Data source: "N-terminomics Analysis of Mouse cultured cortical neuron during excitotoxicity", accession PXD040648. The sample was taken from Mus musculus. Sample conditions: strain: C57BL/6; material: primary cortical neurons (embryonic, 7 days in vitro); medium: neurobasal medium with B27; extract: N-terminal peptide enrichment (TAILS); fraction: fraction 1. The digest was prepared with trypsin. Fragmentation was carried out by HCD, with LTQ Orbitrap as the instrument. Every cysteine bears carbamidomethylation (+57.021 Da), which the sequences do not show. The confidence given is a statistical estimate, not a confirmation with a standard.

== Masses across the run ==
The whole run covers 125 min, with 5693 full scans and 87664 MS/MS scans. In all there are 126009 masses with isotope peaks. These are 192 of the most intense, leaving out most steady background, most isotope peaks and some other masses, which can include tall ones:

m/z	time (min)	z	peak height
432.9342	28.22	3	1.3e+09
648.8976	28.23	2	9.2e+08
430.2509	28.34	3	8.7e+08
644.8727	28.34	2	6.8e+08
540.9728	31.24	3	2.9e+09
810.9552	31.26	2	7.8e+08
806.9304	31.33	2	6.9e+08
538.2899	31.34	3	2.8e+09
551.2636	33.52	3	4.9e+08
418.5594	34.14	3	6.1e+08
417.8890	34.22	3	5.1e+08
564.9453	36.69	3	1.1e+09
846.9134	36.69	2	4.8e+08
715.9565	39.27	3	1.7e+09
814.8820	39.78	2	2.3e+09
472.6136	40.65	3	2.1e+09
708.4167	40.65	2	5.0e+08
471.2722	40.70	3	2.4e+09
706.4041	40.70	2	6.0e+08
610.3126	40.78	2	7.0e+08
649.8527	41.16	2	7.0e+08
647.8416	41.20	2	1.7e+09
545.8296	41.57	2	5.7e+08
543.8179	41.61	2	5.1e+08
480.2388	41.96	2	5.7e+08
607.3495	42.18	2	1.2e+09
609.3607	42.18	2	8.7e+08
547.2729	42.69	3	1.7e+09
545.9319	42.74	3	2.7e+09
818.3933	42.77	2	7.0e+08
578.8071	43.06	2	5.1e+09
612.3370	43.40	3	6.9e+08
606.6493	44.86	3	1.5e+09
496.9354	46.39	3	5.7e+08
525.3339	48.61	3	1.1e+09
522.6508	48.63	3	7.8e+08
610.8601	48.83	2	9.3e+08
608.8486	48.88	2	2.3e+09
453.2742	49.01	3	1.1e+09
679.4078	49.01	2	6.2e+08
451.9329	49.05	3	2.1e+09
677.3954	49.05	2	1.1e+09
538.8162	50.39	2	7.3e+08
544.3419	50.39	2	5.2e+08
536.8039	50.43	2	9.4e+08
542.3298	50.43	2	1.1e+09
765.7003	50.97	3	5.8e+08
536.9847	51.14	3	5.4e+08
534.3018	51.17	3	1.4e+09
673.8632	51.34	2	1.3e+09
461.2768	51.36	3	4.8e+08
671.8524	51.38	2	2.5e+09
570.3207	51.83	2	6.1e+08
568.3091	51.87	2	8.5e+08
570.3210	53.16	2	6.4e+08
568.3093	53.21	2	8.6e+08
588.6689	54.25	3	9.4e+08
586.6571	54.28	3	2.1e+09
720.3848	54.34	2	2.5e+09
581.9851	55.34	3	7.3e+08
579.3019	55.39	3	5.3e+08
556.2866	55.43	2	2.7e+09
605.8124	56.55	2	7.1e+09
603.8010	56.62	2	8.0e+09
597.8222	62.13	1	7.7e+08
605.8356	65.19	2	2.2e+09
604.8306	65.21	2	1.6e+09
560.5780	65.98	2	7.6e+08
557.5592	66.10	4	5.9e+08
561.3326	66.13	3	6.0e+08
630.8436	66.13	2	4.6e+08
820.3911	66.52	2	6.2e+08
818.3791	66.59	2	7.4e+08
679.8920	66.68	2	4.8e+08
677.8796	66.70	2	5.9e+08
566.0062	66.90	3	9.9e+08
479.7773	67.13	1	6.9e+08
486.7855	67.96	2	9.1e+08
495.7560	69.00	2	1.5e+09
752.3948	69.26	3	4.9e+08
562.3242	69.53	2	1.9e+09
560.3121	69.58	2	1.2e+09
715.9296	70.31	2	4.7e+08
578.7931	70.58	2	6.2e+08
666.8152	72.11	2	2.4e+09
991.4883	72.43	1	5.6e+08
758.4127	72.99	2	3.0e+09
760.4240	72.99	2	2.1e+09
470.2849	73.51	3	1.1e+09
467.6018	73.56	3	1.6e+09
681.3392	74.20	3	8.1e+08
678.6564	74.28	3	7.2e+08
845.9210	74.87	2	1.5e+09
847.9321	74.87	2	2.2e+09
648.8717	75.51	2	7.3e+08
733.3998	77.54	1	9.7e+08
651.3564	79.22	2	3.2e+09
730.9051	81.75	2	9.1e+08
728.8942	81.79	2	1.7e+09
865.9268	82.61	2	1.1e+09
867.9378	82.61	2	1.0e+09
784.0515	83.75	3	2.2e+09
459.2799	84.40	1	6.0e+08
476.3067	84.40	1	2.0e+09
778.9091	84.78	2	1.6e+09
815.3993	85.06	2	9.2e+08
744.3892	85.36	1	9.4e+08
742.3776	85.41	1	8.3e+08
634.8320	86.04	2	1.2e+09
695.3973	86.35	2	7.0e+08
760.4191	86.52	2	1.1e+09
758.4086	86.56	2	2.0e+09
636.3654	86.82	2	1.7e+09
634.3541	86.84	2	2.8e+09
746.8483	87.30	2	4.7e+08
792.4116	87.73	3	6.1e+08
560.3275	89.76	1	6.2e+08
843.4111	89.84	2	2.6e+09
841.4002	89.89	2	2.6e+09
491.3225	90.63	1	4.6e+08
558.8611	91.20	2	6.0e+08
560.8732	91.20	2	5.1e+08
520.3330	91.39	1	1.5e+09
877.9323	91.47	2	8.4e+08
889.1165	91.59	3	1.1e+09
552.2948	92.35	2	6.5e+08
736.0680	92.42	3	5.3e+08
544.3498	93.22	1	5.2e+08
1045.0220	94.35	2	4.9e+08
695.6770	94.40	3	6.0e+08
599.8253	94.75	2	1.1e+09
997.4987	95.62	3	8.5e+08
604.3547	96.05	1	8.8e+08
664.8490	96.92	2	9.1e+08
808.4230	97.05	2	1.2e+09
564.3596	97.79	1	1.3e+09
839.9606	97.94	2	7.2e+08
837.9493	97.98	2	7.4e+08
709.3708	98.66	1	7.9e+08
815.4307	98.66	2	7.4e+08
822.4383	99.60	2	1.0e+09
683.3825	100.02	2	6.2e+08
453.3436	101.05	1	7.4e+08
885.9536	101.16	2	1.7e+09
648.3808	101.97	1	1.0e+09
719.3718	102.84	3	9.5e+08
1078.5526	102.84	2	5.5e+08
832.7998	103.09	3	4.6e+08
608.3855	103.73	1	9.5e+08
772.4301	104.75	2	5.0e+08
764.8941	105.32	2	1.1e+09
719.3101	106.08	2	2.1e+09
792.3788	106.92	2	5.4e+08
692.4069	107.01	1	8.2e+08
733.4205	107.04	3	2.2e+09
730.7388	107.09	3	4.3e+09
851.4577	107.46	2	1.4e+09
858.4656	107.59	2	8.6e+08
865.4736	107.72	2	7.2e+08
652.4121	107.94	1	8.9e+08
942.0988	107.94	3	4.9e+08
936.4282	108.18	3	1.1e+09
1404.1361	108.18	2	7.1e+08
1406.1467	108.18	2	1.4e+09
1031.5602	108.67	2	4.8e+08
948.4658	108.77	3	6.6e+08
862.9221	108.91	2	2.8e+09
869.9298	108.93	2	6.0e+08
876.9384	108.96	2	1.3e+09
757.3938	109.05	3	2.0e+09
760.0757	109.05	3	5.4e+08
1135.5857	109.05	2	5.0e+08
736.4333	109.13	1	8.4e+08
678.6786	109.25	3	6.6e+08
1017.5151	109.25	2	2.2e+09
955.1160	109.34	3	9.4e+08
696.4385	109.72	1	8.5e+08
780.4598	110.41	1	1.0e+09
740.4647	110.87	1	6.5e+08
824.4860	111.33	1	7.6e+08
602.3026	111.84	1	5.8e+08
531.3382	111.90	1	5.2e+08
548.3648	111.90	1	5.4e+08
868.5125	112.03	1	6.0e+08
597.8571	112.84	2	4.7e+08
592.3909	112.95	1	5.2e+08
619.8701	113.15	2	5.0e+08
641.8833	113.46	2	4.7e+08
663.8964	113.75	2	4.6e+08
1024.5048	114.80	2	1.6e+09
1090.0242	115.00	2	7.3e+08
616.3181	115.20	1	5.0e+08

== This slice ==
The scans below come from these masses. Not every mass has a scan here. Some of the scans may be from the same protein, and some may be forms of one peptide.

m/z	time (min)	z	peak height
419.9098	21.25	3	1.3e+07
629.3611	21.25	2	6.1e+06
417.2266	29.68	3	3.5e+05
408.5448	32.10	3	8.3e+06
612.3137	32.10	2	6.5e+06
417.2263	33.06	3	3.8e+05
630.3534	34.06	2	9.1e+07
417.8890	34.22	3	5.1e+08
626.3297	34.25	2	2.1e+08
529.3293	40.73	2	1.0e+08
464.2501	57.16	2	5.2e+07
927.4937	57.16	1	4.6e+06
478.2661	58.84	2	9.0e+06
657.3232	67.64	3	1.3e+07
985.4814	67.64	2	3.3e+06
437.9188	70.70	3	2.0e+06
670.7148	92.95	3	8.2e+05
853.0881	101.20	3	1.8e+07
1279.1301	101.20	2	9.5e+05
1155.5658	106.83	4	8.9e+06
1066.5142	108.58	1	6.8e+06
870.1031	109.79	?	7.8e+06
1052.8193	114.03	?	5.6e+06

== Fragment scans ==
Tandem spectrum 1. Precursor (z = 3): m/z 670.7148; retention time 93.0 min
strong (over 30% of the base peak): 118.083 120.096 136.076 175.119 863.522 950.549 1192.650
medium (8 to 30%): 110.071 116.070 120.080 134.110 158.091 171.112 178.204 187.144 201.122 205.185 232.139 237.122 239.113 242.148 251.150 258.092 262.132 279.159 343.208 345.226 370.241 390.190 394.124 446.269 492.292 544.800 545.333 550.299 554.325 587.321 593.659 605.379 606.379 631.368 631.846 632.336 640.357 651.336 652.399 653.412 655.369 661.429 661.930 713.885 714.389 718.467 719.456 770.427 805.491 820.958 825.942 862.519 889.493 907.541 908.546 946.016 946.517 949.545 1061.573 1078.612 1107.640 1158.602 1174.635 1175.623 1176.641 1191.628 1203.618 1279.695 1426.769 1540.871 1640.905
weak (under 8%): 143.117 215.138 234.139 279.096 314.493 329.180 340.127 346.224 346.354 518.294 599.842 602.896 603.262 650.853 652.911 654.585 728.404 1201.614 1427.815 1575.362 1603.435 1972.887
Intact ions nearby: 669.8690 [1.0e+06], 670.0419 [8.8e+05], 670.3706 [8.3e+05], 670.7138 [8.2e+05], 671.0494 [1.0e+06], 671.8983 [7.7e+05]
Likeliest peptide: (me2+4)-SLHTLFGDELCK(me2+4)VASLR (prob. 0.90)
Assignments: 175.12 [y1], 446.27 [y4], 545.33 [y5], 1107.64 [y9], 554.33 [y9^2], 1279.70 [y11], 640.36 [y11^2], 1426.77 [y12], 713.89 [y12^2], 770.43 [y13^2], 1640.91 [y14], 820.96 [y14^2], 889.49 [y15^2], 946.02 [y16^2], 120.10 [b1], 370.24 [b3], 158.09 [y1-NH3], 631.85 [y11-NH3^2], 205.19 [a2], 110.07 [immonium H], 120.08 [immonium F], 714.39 [y12^2 isotope], 946.52 [y16^2 isotope]

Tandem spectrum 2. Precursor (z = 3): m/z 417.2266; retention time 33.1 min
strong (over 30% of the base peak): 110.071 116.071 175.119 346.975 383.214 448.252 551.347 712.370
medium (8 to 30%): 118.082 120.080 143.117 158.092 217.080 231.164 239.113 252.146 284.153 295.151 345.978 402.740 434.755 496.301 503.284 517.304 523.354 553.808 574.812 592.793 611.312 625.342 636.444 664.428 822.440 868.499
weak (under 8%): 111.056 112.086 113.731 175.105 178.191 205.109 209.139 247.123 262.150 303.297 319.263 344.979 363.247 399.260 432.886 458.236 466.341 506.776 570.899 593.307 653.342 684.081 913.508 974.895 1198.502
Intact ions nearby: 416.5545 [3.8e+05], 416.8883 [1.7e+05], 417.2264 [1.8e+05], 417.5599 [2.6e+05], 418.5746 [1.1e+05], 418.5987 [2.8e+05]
Likeliest peptide: (me2)-DTHK(me2)SEIAHR (prob. 0.90)
Assignments: 175.12 [y1], 383.21 [y3], 496.30 [y4], 712.37 [y6], 868.50 [y7], 434.76 [y7^2], 503.28 [y8^2], 553.81 [y9^2], 158.09 [y1-NH3], 295.15 [y2-NH3], 116.07 [a1], 625.34 [precursor^2], 239.11 [int(TH)], 110.07 [immonium H], 112.09 [immonium R-NH3]

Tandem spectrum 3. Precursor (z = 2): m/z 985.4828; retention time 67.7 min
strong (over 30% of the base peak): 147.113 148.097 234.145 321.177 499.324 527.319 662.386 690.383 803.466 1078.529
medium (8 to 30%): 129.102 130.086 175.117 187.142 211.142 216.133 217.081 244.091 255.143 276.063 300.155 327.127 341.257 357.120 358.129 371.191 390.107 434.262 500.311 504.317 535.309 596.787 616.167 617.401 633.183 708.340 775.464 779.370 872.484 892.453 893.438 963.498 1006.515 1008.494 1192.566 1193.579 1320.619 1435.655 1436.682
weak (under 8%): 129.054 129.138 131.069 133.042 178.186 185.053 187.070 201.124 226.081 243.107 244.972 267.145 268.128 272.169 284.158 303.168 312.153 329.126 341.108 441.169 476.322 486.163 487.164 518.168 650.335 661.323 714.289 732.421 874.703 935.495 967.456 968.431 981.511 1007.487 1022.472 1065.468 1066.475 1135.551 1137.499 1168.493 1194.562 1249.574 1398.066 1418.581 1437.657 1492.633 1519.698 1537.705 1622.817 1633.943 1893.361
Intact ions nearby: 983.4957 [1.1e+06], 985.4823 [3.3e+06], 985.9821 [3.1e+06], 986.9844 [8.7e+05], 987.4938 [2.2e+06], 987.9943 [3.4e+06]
Likeliest peptide: ADLAK(me2)YICDNQDTISSK (prob. 0.90)
Assignments: 147.11 [y1], 234.15 [y2], 321.18 [y3], 434.26 [y4], 535.31 [y5], 650.34 [y6], 187.07 [b2], 300.16 [b3], 371.19 [b4], 527.32 [b5], 690.38 [b6], 803.47 [b7], 963.50 [b8], 1078.53 [b9], 1192.57 [b10], 596.79 [b10^2], 1320.62 [b11], 1435.66 [b12], 129.10 [y1-H2O], 130.09 [y1-NH3], 216.13 [y2-H2O], 303.17 [y3-H2O], 499.32 [a5], 662.39 [a6], 201.12 [int(IS)], 217.08 [int(DT)], 243.11 [int(NQ)], 244.09 [int(QD)], 276.06 [int(CD)], 341.26 [int(LAK(me2))], 390.11 [int(CDN)], 504.32 [int(LAK(me2)Y)], 518.17 [int(CDNQ)], 133.04 [immonium C(cam)], 1193.58 [b10 isotope]

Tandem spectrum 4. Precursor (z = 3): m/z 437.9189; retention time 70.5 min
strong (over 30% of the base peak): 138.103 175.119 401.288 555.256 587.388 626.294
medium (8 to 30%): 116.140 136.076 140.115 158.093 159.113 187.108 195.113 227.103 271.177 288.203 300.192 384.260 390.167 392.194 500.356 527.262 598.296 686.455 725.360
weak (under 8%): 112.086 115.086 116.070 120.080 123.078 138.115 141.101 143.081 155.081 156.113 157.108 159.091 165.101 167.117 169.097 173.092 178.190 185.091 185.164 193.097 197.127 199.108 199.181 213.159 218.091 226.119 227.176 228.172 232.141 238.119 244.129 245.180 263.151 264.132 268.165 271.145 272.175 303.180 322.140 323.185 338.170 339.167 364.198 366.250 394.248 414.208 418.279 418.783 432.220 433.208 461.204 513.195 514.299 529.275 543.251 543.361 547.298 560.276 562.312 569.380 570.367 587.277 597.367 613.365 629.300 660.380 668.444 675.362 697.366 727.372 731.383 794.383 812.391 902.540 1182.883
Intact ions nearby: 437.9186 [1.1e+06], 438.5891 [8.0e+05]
Likeliest peptide: (me2)-HPEYAVSVLLR (prob. 0.90)
Assignments: 175.12 [y1], 288.20 [y2], 401.29 [y3], 500.36 [y4], 587.39 [y5], 686.46 [y6], 263.15 [b2], 392.19 [b3], 555.26 [b4], 626.29 [b5], 725.36 [b6], 812.39 [b7], 157.11 [y1-H2O], 158.09 [y1-NH3], 271.18 [y2-NH3], 384.26 [y3-NH3], 569.38 [y5-H2O], 570.37 [y5-NH3], 668.44 [y6-H2O], 902.54 [y8-H2O], 794.38 [b7-H2O], 138.10 [a1], 364.20 [a3], 527.26 [a4], 598.30 [a5], 697.37 [a6], 159.11 [int(VS-CO)], 169.10 [int(VS-H2O)], 185.16 [int(VL-CO)], 187.11 [int(VS)], 199.11 [int(PE-CO)], 199.18 [int(LL-CO)], 213.16 [int(VL)], 227.10 [int(PE)], 227.18 [int(LL)], 300.19 [int(SVL)], 390.17 [int(PEY)], 461.20 [int(PEYA)], 112.09 [immonium R-NH3], 136.08 [immonium Y]

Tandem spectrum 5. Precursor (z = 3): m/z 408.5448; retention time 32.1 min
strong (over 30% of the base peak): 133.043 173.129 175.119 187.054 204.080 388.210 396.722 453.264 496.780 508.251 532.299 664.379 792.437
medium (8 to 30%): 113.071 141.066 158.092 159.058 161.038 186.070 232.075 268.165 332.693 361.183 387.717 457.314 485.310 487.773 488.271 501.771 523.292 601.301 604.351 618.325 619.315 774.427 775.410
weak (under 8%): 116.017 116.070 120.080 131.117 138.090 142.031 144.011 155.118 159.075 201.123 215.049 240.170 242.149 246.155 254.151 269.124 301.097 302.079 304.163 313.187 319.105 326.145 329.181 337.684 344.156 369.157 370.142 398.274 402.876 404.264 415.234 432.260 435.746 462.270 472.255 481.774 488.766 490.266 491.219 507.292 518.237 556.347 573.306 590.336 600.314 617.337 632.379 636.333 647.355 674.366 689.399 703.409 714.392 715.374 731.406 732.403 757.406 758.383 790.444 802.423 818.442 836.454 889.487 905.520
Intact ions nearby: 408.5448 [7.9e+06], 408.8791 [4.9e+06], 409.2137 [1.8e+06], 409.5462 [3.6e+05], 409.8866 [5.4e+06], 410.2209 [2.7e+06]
Likeliest peptide: CASIQK(me2)FGER (prob. 0.45); or CASLQK(me2)FGER (prob. 0.45)
The sequence fits with Ile and with Leu.
Assignments (first sequence): 175.12 [y1], 304.16 [y2], 361.18 [y3], 508.25 [y4], 664.38 [y5], 332.69 [y5^2], 792.44 [y6], 396.72 [y6^2], 905.52 [y7], 453.26 [y7^2], 496.78 [y8^2], 532.30 [y9^2], 232.08 [b2], 319.11 [b3], 158.09 [y1-NH3], 344.16 [y3-NH3], 647.36 [y5-NH3], 774.43 [y6-H2O], 775.41 [y6-NH3], 387.72 [y6-H2O^2], 388.21 [y6-NH3^2], 487.77 [y8-H2O^2], 488.27 [y8-NH3^2], 523.29 [y9-H2O^2], 301.10 [b3-H2O], 133.04 [a1], 204.08 [a2], 141.07 [int(AS-H2O)], 159.08 [int(AS)], 173.13 [int(SI-CO)], 201.12 [int(SI)], 242.15 [int(IQ)], 329.18 [int(SIQ)], 398.27 [int(IQK(me2))], 432.26 [int(QK(me2)F)], 485.31 [int(SIQK(me2))], 490.27 [int(K(me2)FGE)], 120.08 [immonium F]

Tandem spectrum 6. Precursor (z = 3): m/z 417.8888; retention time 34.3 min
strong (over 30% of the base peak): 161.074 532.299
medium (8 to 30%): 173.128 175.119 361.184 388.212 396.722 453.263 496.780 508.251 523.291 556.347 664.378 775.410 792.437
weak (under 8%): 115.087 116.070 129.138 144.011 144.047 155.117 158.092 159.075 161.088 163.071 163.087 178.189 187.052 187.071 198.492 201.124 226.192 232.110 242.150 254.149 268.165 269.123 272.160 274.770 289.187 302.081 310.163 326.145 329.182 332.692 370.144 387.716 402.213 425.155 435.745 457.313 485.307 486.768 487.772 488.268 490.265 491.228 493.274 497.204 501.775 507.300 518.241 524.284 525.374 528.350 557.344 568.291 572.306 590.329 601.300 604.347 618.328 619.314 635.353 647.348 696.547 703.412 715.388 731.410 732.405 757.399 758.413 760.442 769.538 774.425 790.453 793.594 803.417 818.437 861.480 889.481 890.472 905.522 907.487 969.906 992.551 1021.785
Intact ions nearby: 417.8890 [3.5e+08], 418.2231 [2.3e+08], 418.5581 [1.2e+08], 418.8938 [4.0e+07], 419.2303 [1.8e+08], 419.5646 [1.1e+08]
Likeliest peptide: (me2)-CASIQK(me2)FGER (prob. 0.45); or (me2)-CASLQK(me2)FGER (prob. 0.45)
The sequence fits with Ile and with Leu.
Assignments (first sequence): 175.12 [y1], 361.18 [y3], 508.25 [y4], 664.38 [y5], 332.69 [y5^2], 792.44 [y6], 396.72 [y6^2], 905.52 [y7], 453.26 [y7^2], 992.55 [y8], 496.78 [y8^2], 532.30 [y9^2], 158.09 [y1-NH3], 491.23 [y4-NH3], 647.35 [y5-NH3], 774.43 [y6-H2O], 775.41 [y6-NH3], 387.72 [y6-H2O^2], 388.21 [y6-NH3^2], 487.77 [y8-H2O^2], 488.27 [y8-NH3^2], 523.29 [y9-H2O^2], 161.07 [a1], 232.11 [a2], 159.08 [int(AS)], 173.13 [int(SI-CO)], 187.07 [int(GE)], 201.12 [int(SI)], 242.15 [int(IQ)], 254.15 [int(ASI-H2O)], 272.16 [int(ASI)], 329.18 [int(SIQ)], 485.31 [int(SIQK(me2))], 490.27 [int(K(me2)FGE)]

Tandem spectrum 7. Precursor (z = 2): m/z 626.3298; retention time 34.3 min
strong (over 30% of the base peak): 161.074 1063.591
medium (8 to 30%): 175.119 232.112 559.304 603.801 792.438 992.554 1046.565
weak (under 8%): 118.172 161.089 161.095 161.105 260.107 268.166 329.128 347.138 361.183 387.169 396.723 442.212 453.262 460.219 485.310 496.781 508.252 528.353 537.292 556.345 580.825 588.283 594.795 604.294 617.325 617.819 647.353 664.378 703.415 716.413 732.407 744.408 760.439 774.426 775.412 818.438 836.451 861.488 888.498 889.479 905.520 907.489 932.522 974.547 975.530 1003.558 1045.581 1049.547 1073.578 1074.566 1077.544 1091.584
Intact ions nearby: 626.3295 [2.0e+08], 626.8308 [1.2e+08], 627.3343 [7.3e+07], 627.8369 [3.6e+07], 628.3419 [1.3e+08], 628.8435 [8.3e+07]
Likeliest peptide: (me2)-CASIQK(me2)FGER (prob. 0.45); or (me2)-CASLQK(me2)FGER (prob. 0.45)
The sequence fits with Ile and with Leu.
Assignments (first sequence): 175.12 [y1], 361.18 [y3], 508.25 [y4], 664.38 [y5], 792.44 [y6], 396.72 [y6^2], 905.52 [y7], 453.26 [y7^2], 992.55 [y8], 496.78 [y8^2], 1063.59 [y9], 260.11 [b2], 347.14 [b3], 460.22 [b4], 588.28 [b5], 744.41 [b6], 1077.54 [b9], 647.35 [y5-NH3], 774.43 [y6-H2O], 775.41 [y6-NH3], 888.50 [y7-NH3], 974.55 [y8-H2O], 975.53 [y8-NH3], 1045.58 [y9-H2O], 1046.57 [y9-NH3], 329.13 [b3-H2O], 442.21 [b4-H2O], 161.07 [a1], 232.11 [a2], 716.41 [a6], 1049.55 [a9], 617.33 [precursor-H2O^2], 617.82 [precursor-NH3^2], 485.31 [int(SIQK(me2))]

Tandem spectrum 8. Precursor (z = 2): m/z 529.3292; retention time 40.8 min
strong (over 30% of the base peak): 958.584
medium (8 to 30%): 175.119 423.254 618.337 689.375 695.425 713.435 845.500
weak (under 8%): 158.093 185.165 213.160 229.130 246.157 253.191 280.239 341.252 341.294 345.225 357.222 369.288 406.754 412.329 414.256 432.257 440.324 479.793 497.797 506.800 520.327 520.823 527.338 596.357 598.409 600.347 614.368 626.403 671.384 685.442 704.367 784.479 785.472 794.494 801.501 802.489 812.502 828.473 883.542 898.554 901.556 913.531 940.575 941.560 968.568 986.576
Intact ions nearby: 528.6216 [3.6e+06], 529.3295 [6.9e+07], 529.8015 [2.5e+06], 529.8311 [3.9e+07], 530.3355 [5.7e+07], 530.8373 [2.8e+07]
Likeliest peptide: (me2)-ALK(me2)AWSVAR (prob. 0.90)
Assignments: 175.12 [y1], 246.16 [y2], 345.23 [y3], 432.26 [y4], 618.34 [y5], 689.38 [y6], 845.50 [y7], 423.25 [y7^2], 958.58 [y8], 479.79 [y8^2], 213.16 [b2], 369.29 [b3], 440.32 [b4], 626.40 [b5], 713.44 [b6], 357.22 [b6^2], 812.50 [b7], 406.75 [b7^2], 883.54 [b8], 158.09 [y1-NH3], 229.13 [y2-NH3], 828.47 [y7-NH3], 940.58 [y8-H2O], 941.56 [y8-NH3], 695.43 [b6-H2O], 794.49 [b7-H2O], 185.17 [a2], 341.29 [a3], 412.33 [a4], 598.41 [a5], 685.44 [a6], 520.33 [precursor-H2O^2], 341.25 [int(LK(me2)A)], 527.34 [int(LK(me2)AW)]

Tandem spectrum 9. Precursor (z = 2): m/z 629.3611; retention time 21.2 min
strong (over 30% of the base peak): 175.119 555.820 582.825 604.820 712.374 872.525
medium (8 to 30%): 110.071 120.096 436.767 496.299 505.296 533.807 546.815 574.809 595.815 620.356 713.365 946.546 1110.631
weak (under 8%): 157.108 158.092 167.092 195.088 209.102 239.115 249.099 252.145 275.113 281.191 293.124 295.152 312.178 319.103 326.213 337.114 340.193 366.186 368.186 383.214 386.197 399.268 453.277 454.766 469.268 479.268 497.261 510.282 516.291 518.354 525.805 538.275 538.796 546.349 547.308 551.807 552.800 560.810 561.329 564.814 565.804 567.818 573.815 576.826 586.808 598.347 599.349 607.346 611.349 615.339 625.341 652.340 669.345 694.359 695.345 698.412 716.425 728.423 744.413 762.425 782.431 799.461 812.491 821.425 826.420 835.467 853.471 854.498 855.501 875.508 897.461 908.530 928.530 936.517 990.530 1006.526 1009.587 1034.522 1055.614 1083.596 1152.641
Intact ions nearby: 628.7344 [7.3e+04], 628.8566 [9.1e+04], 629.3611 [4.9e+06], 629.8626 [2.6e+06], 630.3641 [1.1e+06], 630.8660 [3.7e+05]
Relative to scan 2, the neutral mass is about 8.05 Da heavier. Shared peaks include scan 2's y1, y3, y4 and y6.
Likeliest peptide: (me2+4)-DTHK(me2+4)SEIAHR (prob. 0.90)
Assignments: 175.12 [y1], 312.18 [y2], 383.21 [y3], 496.30 [y4], 625.34 [y5], 712.37 [y6], 872.53 [y7], 436.77 [y7^2], 1009.59 [y8], 505.30 [y8^2], 1110.63 [y9], 555.82 [y9^2], 386.20 [b3], 546.35 [b4], 762.43 [b6], 875.51 [b7], 946.55 [b8], 1083.60 [b9], 157.11 [y1-H2O], 158.09 [y1-NH3], 295.15 [y2-NH3], 366.19 [y3-NH3], 479.27 [y4-NH3], 694.36 [y6-H2O], 695.35 [y6-NH3], 855.50 [y7-NH3], 546.82 [y9-H2O^2], 547.31 [y9-NH3^2], 368.19 [b3-H2O], 744.41 [b6-H2O], 928.53 [b8-H2O], 120.10 [a1], 518.35 [a4], 1055.61 [a9], 620.36 [precursor-H2O^2], 209.10 [int(AH)], 239.12 [int(TH)], 399.27 [int(THK(me2+4))], 110.07 [immonium H]

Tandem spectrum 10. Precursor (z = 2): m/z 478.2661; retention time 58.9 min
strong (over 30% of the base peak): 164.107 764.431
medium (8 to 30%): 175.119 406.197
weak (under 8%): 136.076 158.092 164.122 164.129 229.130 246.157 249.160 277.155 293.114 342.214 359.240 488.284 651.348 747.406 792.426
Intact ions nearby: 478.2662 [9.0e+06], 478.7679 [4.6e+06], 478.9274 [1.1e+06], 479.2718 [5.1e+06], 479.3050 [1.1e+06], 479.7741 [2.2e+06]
Likeliest peptide: (me2)-YLYEIAR (prob. 0.90)
Assignments: 175.12 [y1], 246.16 [y2], 359.24 [y3], 488.28 [y4], 651.35 [y5], 764.43 [y6], 158.09 [y1-NH3], 229.13 [y2-NH3], 342.21 [y3-NH3], 747.41 [y6-NH3], 164.11 [a1], 249.16 [int(LY-CO)], 277.16 [int(LY)], 293.11 [int(YE)], 406.20 [int(LYE)], 136.08 [immonium Y]

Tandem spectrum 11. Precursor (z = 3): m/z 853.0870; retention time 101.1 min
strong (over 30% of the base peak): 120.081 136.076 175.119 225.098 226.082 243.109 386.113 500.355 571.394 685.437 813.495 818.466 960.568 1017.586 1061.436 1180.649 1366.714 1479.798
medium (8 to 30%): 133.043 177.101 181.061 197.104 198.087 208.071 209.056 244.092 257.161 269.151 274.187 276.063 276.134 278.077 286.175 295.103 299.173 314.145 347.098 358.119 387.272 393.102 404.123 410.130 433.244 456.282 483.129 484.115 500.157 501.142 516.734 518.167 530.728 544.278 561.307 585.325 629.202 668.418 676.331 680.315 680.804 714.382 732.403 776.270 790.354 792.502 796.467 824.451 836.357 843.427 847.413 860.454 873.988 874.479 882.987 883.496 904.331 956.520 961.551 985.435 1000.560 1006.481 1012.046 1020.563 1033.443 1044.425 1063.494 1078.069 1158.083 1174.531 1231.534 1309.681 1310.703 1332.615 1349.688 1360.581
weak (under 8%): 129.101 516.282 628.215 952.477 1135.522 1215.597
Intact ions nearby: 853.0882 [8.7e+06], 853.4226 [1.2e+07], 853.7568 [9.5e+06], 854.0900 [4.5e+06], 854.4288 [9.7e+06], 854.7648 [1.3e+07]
Likeliest peptide: QNCDQFEK(me2)LGEYGFQNALIVR (prob. 0.90)
Assignments: 175.12 [y1], 274.19 [y2], 387.27 [y3], 500.36 [y4], 571.39 [y5], 685.44 [y6], 813.50 [y7], 960.57 [y8], 1017.59 [y9], 1180.65 [y10], 1309.68 [y11], 1366.71 [y12], 1479.80 [y13], 818.47 [y14^2], 882.99 [y15^2], 956.52 [y16^2], 1078.07 [y18^2], 1158.08 [y19^2], 243.11 [b2], 518.17 [b4], 257.16 [y2-NH3], 796.47 [y7-NH3], 1000.56 [y9-NH3], 1349.69 [y12-NH3], 873.99 [y15-H2O^2], 874.48 [y15-NH3^2], 1012.05 [y17-NH3^2], 225.10 [b2-H2O], 226.08 [b2-NH3], 386.11 [b3-NH3], 500.16 [b4-H2O], 501.14 [b4-NH3], 628.22 [b5-H2O], 629.20 [b5-NH3], 776.27 [b6-NH3], 904.33 [b7-H2O], 1061.44 [b8-NH3], 530.73 [b8-H2O^2], 1174.53 [b9-NH3], 1231.53 [b10-NH3], 1360.58 [b11-NH3], 790.35 [b13-H2O^2], 847.41 [precursor-NH3^3], 244.09 [int(DQ)], 276.06 [int(CD)], 276.13 [int(QF)], 286.18 [int(EK(me2))], 299.17 [int(NAL)], 314.15 [int(QNA)], 404.12 [int(CDQ)], 433.24 [int(FEK(me2))], 456.28 [int(EK(me2)LG)], 561.31 [int(QFEK(me2))], 120.08 [immonium F], 133.04 [immonium C(cam)], 136.08 [immonium Y], 883.50 [y15^2 isotope]

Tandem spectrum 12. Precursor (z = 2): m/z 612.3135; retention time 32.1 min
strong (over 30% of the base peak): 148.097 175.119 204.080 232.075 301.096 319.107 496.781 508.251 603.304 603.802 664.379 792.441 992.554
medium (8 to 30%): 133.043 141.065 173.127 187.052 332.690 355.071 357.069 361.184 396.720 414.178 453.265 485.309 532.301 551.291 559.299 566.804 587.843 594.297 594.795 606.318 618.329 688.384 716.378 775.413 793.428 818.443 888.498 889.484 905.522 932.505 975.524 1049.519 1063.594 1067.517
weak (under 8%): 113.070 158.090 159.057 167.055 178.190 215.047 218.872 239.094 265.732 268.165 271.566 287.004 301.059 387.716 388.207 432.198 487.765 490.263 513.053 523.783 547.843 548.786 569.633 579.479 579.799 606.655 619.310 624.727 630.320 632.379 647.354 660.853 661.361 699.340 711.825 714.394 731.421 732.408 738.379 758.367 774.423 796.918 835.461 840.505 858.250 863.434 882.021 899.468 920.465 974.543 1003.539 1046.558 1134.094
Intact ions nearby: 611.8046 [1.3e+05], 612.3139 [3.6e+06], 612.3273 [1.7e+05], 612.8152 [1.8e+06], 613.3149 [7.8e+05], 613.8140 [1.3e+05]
Likeliest peptide: CASIQK(me2)FGER (prob. 0.45); or CASLQK(me2)FGER (prob. 0.45)
The sequence fits with Ile and with Leu.
Assignments (first sequence): 175.12 [y1], 361.18 [y3], 508.25 [y4], 664.38 [y5], 332.69 [y5^2], 792.44 [y6], 396.72 [y6^2], 905.52 [y7], 453.27 [y7^2], 992.55 [y8], 496.78 [y8^2], 1063.59 [y9], 532.30 [y9^2], 232.08 [b2], 319.11 [b3], 432.20 [b4], 716.38 [b6], 920.47 [b8], 1049.52 [b9], 158.09 [y1-NH3], 647.35 [y5-NH3], 774.42 [y6-H2O], 775.41 [y6-NH3], 387.72 [y6-H2O^2], 388.21 [y6-NH3^2], 888.50 [y7-NH3], 974.54 [y8-H2O], 975.52 [y8-NH3], 1046.56 [y9-NH3], 523.78 [y9-NH3^2], 301.10 [b3-H2O], 414.18 [b4-H2O], 133.04 [a1], 204.08 [a2], 688.38 [a6], 603.30 [precursor-H2O^2], 603.80 [precursor-NH3^2], 485.31 [int(SIQK(me2))], 490.26 [int(K(me2)FGE)]

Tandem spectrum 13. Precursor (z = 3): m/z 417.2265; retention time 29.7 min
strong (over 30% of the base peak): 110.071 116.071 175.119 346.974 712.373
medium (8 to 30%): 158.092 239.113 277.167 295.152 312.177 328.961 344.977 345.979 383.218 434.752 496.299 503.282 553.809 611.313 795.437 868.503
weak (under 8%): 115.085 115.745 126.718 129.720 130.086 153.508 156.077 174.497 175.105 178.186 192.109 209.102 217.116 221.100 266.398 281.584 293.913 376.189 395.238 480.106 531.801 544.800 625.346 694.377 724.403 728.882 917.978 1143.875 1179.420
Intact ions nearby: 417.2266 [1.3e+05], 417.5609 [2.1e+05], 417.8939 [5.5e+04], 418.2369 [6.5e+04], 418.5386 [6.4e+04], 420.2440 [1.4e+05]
Same precursor as scan 2, but 3 min earlier. Shared peaks include scan 2's y1, y3, y4, y6, y7, y7^2, y8^2 and y9^2.
Likeliest peptide: (me2)-DTHK(me2)SEIAHR (prob. 0.90)
Assignments: 175.12 [y1], 312.18 [y2], 383.22 [y3], 192.11 [y3^2], 496.30 [y4], 625.35 [y5], 712.37 [y6], 868.50 [y7], 434.75 [y7^2], 503.28 [y8^2], 553.81 [y9^2], 158.09 [y1-NH3], 295.15 [y2-NH3], 544.80 [y9-H2O^2], 116.07 [a1], 217.12 [a2], 209.10 [int(AH)], 239.11 [int(TH)], 395.24 [int(THK(me2))], 110.07 [immonium H]

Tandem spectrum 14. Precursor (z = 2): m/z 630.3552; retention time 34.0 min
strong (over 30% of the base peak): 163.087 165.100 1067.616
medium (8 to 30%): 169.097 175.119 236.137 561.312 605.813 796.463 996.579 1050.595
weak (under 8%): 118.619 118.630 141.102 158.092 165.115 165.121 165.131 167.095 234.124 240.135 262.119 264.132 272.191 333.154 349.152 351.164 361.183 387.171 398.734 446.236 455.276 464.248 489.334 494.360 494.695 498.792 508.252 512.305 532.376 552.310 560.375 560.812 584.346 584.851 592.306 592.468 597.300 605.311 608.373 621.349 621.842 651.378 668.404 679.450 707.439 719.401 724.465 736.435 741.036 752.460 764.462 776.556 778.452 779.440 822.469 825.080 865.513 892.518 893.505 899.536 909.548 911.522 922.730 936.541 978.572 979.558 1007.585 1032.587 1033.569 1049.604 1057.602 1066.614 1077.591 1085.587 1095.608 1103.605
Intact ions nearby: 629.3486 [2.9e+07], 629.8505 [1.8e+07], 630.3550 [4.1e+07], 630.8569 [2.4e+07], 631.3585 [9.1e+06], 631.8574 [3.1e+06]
Likeliest peptide: (me2+4)-CASIQK(me2+4)FGER (prob. 0.45); or (me2+4)-CASLQK(me2+4)FGER (prob. 0.45)
The sequence fits with Ile and with Leu.
Assignments (first sequence): 175.12 [y1], 361.18 [y3], 508.25 [y4], 668.40 [y5], 796.46 [y6], 398.73 [y6^2], 909.55 [y7], 455.28 [y7^2], 996.58 [y8], 498.79 [y8^2], 1067.62 [y9], 264.13 [b2], 351.16 [b3], 464.25 [b4], 592.31 [b5], 752.46 [b6], 899.54 [b7], 1085.59 [b9], 158.09 [y1-NH3], 651.38 [y5-NH3], 778.45 [y6-H2O], 779.44 [y6-NH3], 892.52 [y7-NH3], 978.57 [y8-H2O], 979.56 [y8-NH3], 1049.60 [y9-H2O], 1050.60 [y9-NH3], 333.15 [b3-H2O], 446.24 [b4-H2O], 165.10 [a1], 236.14 [a2], 724.47 [a6], 1057.60 [a9], 621.35 [precursor-H2O^2], 621.84 [precursor-NH3^2], 489.33 [int(SIQK(me2+4))]

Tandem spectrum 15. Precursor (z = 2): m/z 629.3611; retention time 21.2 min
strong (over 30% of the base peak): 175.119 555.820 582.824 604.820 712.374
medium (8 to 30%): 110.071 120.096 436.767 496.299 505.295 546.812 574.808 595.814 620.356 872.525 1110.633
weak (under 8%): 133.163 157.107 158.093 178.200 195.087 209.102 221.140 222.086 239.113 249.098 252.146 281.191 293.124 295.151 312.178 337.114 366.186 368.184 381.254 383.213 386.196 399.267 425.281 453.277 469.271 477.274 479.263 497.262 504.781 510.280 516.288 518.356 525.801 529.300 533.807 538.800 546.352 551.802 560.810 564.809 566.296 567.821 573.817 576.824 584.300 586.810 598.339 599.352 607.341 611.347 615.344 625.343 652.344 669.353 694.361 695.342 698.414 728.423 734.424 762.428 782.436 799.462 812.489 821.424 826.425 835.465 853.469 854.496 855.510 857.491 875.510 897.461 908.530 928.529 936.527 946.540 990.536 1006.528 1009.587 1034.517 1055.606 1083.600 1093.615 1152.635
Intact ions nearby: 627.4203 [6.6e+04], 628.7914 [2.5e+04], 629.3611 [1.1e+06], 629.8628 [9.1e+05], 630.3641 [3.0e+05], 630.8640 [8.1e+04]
The same precursor as scan 9 and at about the same time. The peaks in common include scan 9's y5, y6, y7, y7^2, y8, y8^2, y9 and y9^2.
Likeliest peptide: (me2+4)-DTHK(me2+4)SEIAHR (prob. 0.90)
Assignments: 175.12 [y1], 312.18 [y2], 383.21 [y3], 496.30 [y4], 625.34 [y5], 712.37 [y6], 872.53 [y7], 436.77 [y7^2], 1009.59 [y8], 505.30 [y8^2], 1110.63 [y9], 555.82 [y9^2], 386.20 [b3], 546.35 [b4], 762.43 [b6], 875.51 [b7], 946.54 [b8], 1083.60 [b9], 157.11 [y1-H2O], 158.09 [y1-NH3], 295.15 [y2-NH3], 366.19 [y3-NH3], 694.36 [y6-H2O], 695.34 [y6-NH3], 1093.62 [y9-NH3], 546.81 [y9-H2O^2], 368.18 [b3-H2O], 857.49 [b7-H2O], 928.53 [b8-H2O], 120.10 [a1], 221.14 [a2], 518.36 [a4], 734.42 [a6], 1055.61 [a9], 620.36 [precursor-H2O^2], 209.10 [int(AH)], 239.11 [int(TH)], 381.25 [int(THK(me2+4)-H2O)], 399.27 [int(THK(me2+4))], 110.07 [immonium H]

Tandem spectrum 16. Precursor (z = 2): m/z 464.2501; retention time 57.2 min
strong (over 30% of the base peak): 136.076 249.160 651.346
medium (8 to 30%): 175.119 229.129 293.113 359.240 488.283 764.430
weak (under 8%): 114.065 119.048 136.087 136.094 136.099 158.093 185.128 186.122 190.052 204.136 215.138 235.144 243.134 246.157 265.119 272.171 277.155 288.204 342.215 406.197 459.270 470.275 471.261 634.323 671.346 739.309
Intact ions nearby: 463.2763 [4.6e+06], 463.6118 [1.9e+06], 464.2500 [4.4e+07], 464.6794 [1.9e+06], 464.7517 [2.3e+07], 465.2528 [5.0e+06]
Relative to scan 10, the neutral mass is about 28.03 Da lighter. Shared peaks include scan 10's y1, y2, y3, y4, y5 and y6.
Likeliest peptide: YLYEIAR (prob. 0.99)
Assignments: 175.12 [y1], 246.16 [y2], 359.24 [y3], 488.28 [y4], 651.35 [y5], 764.43 [y6], 277.16 [b2], 158.09 [y1-NH3], 229.13 [y2-NH3], 342.22 [y3-NH3], 470.28 [y4-H2O], 471.26 [y4-NH3], 634.32 [y5-NH3], 249.16 [a2], 185.13 [int(IA)], 215.14 [int(EI-CO)], 243.13 [int(EI)], 265.12 [int(YE-CO)], 293.11 [int(YE)], 406.20 [int(LYE)], 136.08 [immonium Y]

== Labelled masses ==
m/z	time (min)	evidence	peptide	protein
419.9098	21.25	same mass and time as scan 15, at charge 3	(me2+4)-DTHK(me2+4)SEIAHR	ALB of Bos taurus, a contaminant
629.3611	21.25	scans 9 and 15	(me2+4)-DTHK(me2+4)SEIAHR	ALB of Bos taurus, a contaminant
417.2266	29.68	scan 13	(me2)-DTHK(me2)SEIAHR	ALB of Bos taurus, a contaminant
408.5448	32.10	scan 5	CASIQK(me2)FGER (I or L uncertain)	ALB of Bos taurus, a contaminant
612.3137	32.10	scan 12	CASIQK(me2)FGER (I or L uncertain)	ALB of Bos taurus, a contaminant
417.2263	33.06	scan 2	(me2)-DTHK(me2)SEIAHR	ALB of Bos taurus, a contaminant
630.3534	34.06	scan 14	(me2+4)-CASIQK(me2+4)FGER (I or L uncertain)	ALB of Bos taurus, a contaminant
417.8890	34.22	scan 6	(me2)-CASIQK(me2)FGER (I or L uncertain)	ALB of Bos taurus, a contaminant
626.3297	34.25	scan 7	(me2)-CASIQK(me2)FGER (I or L uncertain)	ALB of Bos taurus, a contaminant
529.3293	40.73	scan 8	(me2)-ALK(me2)AWSVAR	ALB of Bos taurus, a contaminant
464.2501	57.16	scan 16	YLYEIAR	ALB of Bos taurus, a contaminant
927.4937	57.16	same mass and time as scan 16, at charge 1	YLYEIAR	ALB of Bos taurus, a contaminant
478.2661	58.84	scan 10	(me2)-YLYEIAR	ALB of Bos taurus, a contaminant
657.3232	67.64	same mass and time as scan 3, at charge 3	ADLAK(me2)YICDNQDTISSK	ALB of Bos taurus, a contaminant
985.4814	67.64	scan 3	ADLAK(me2)YICDNQDTISSK	ALB of Bos taurus, a contaminant
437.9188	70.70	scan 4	(me2)-HPEYAVSVLLR	ALB of Bos taurus, a contaminant
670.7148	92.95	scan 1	(me2+4)-SLHTLFGDELCK(me2+4)VASLR	ALB of Bos taurus, a contaminant
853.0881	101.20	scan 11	QNCDQFEK(me2)LGEYGFQNALIVR	ALB of Bos taurus, a contaminant
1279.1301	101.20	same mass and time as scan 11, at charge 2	QNCDQFEK(me2)LGEYGFQNALIVR	ALB of Bos taurus, a contaminant
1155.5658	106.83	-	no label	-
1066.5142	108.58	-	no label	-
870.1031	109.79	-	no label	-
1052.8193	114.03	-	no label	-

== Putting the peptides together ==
- Scans 1, 2, 3, 4, 5, 6, 7, 8, 9, 10, 11, 12, 13, 14, 15 and 16: 8 peptides of Albumin (ALB, P02769, Bos taurus), a common contaminant. These scans cover residues 25-34, 89-105, 161-167, 223-241, 281-297, 361-371 and 413-433 of its 607 residues.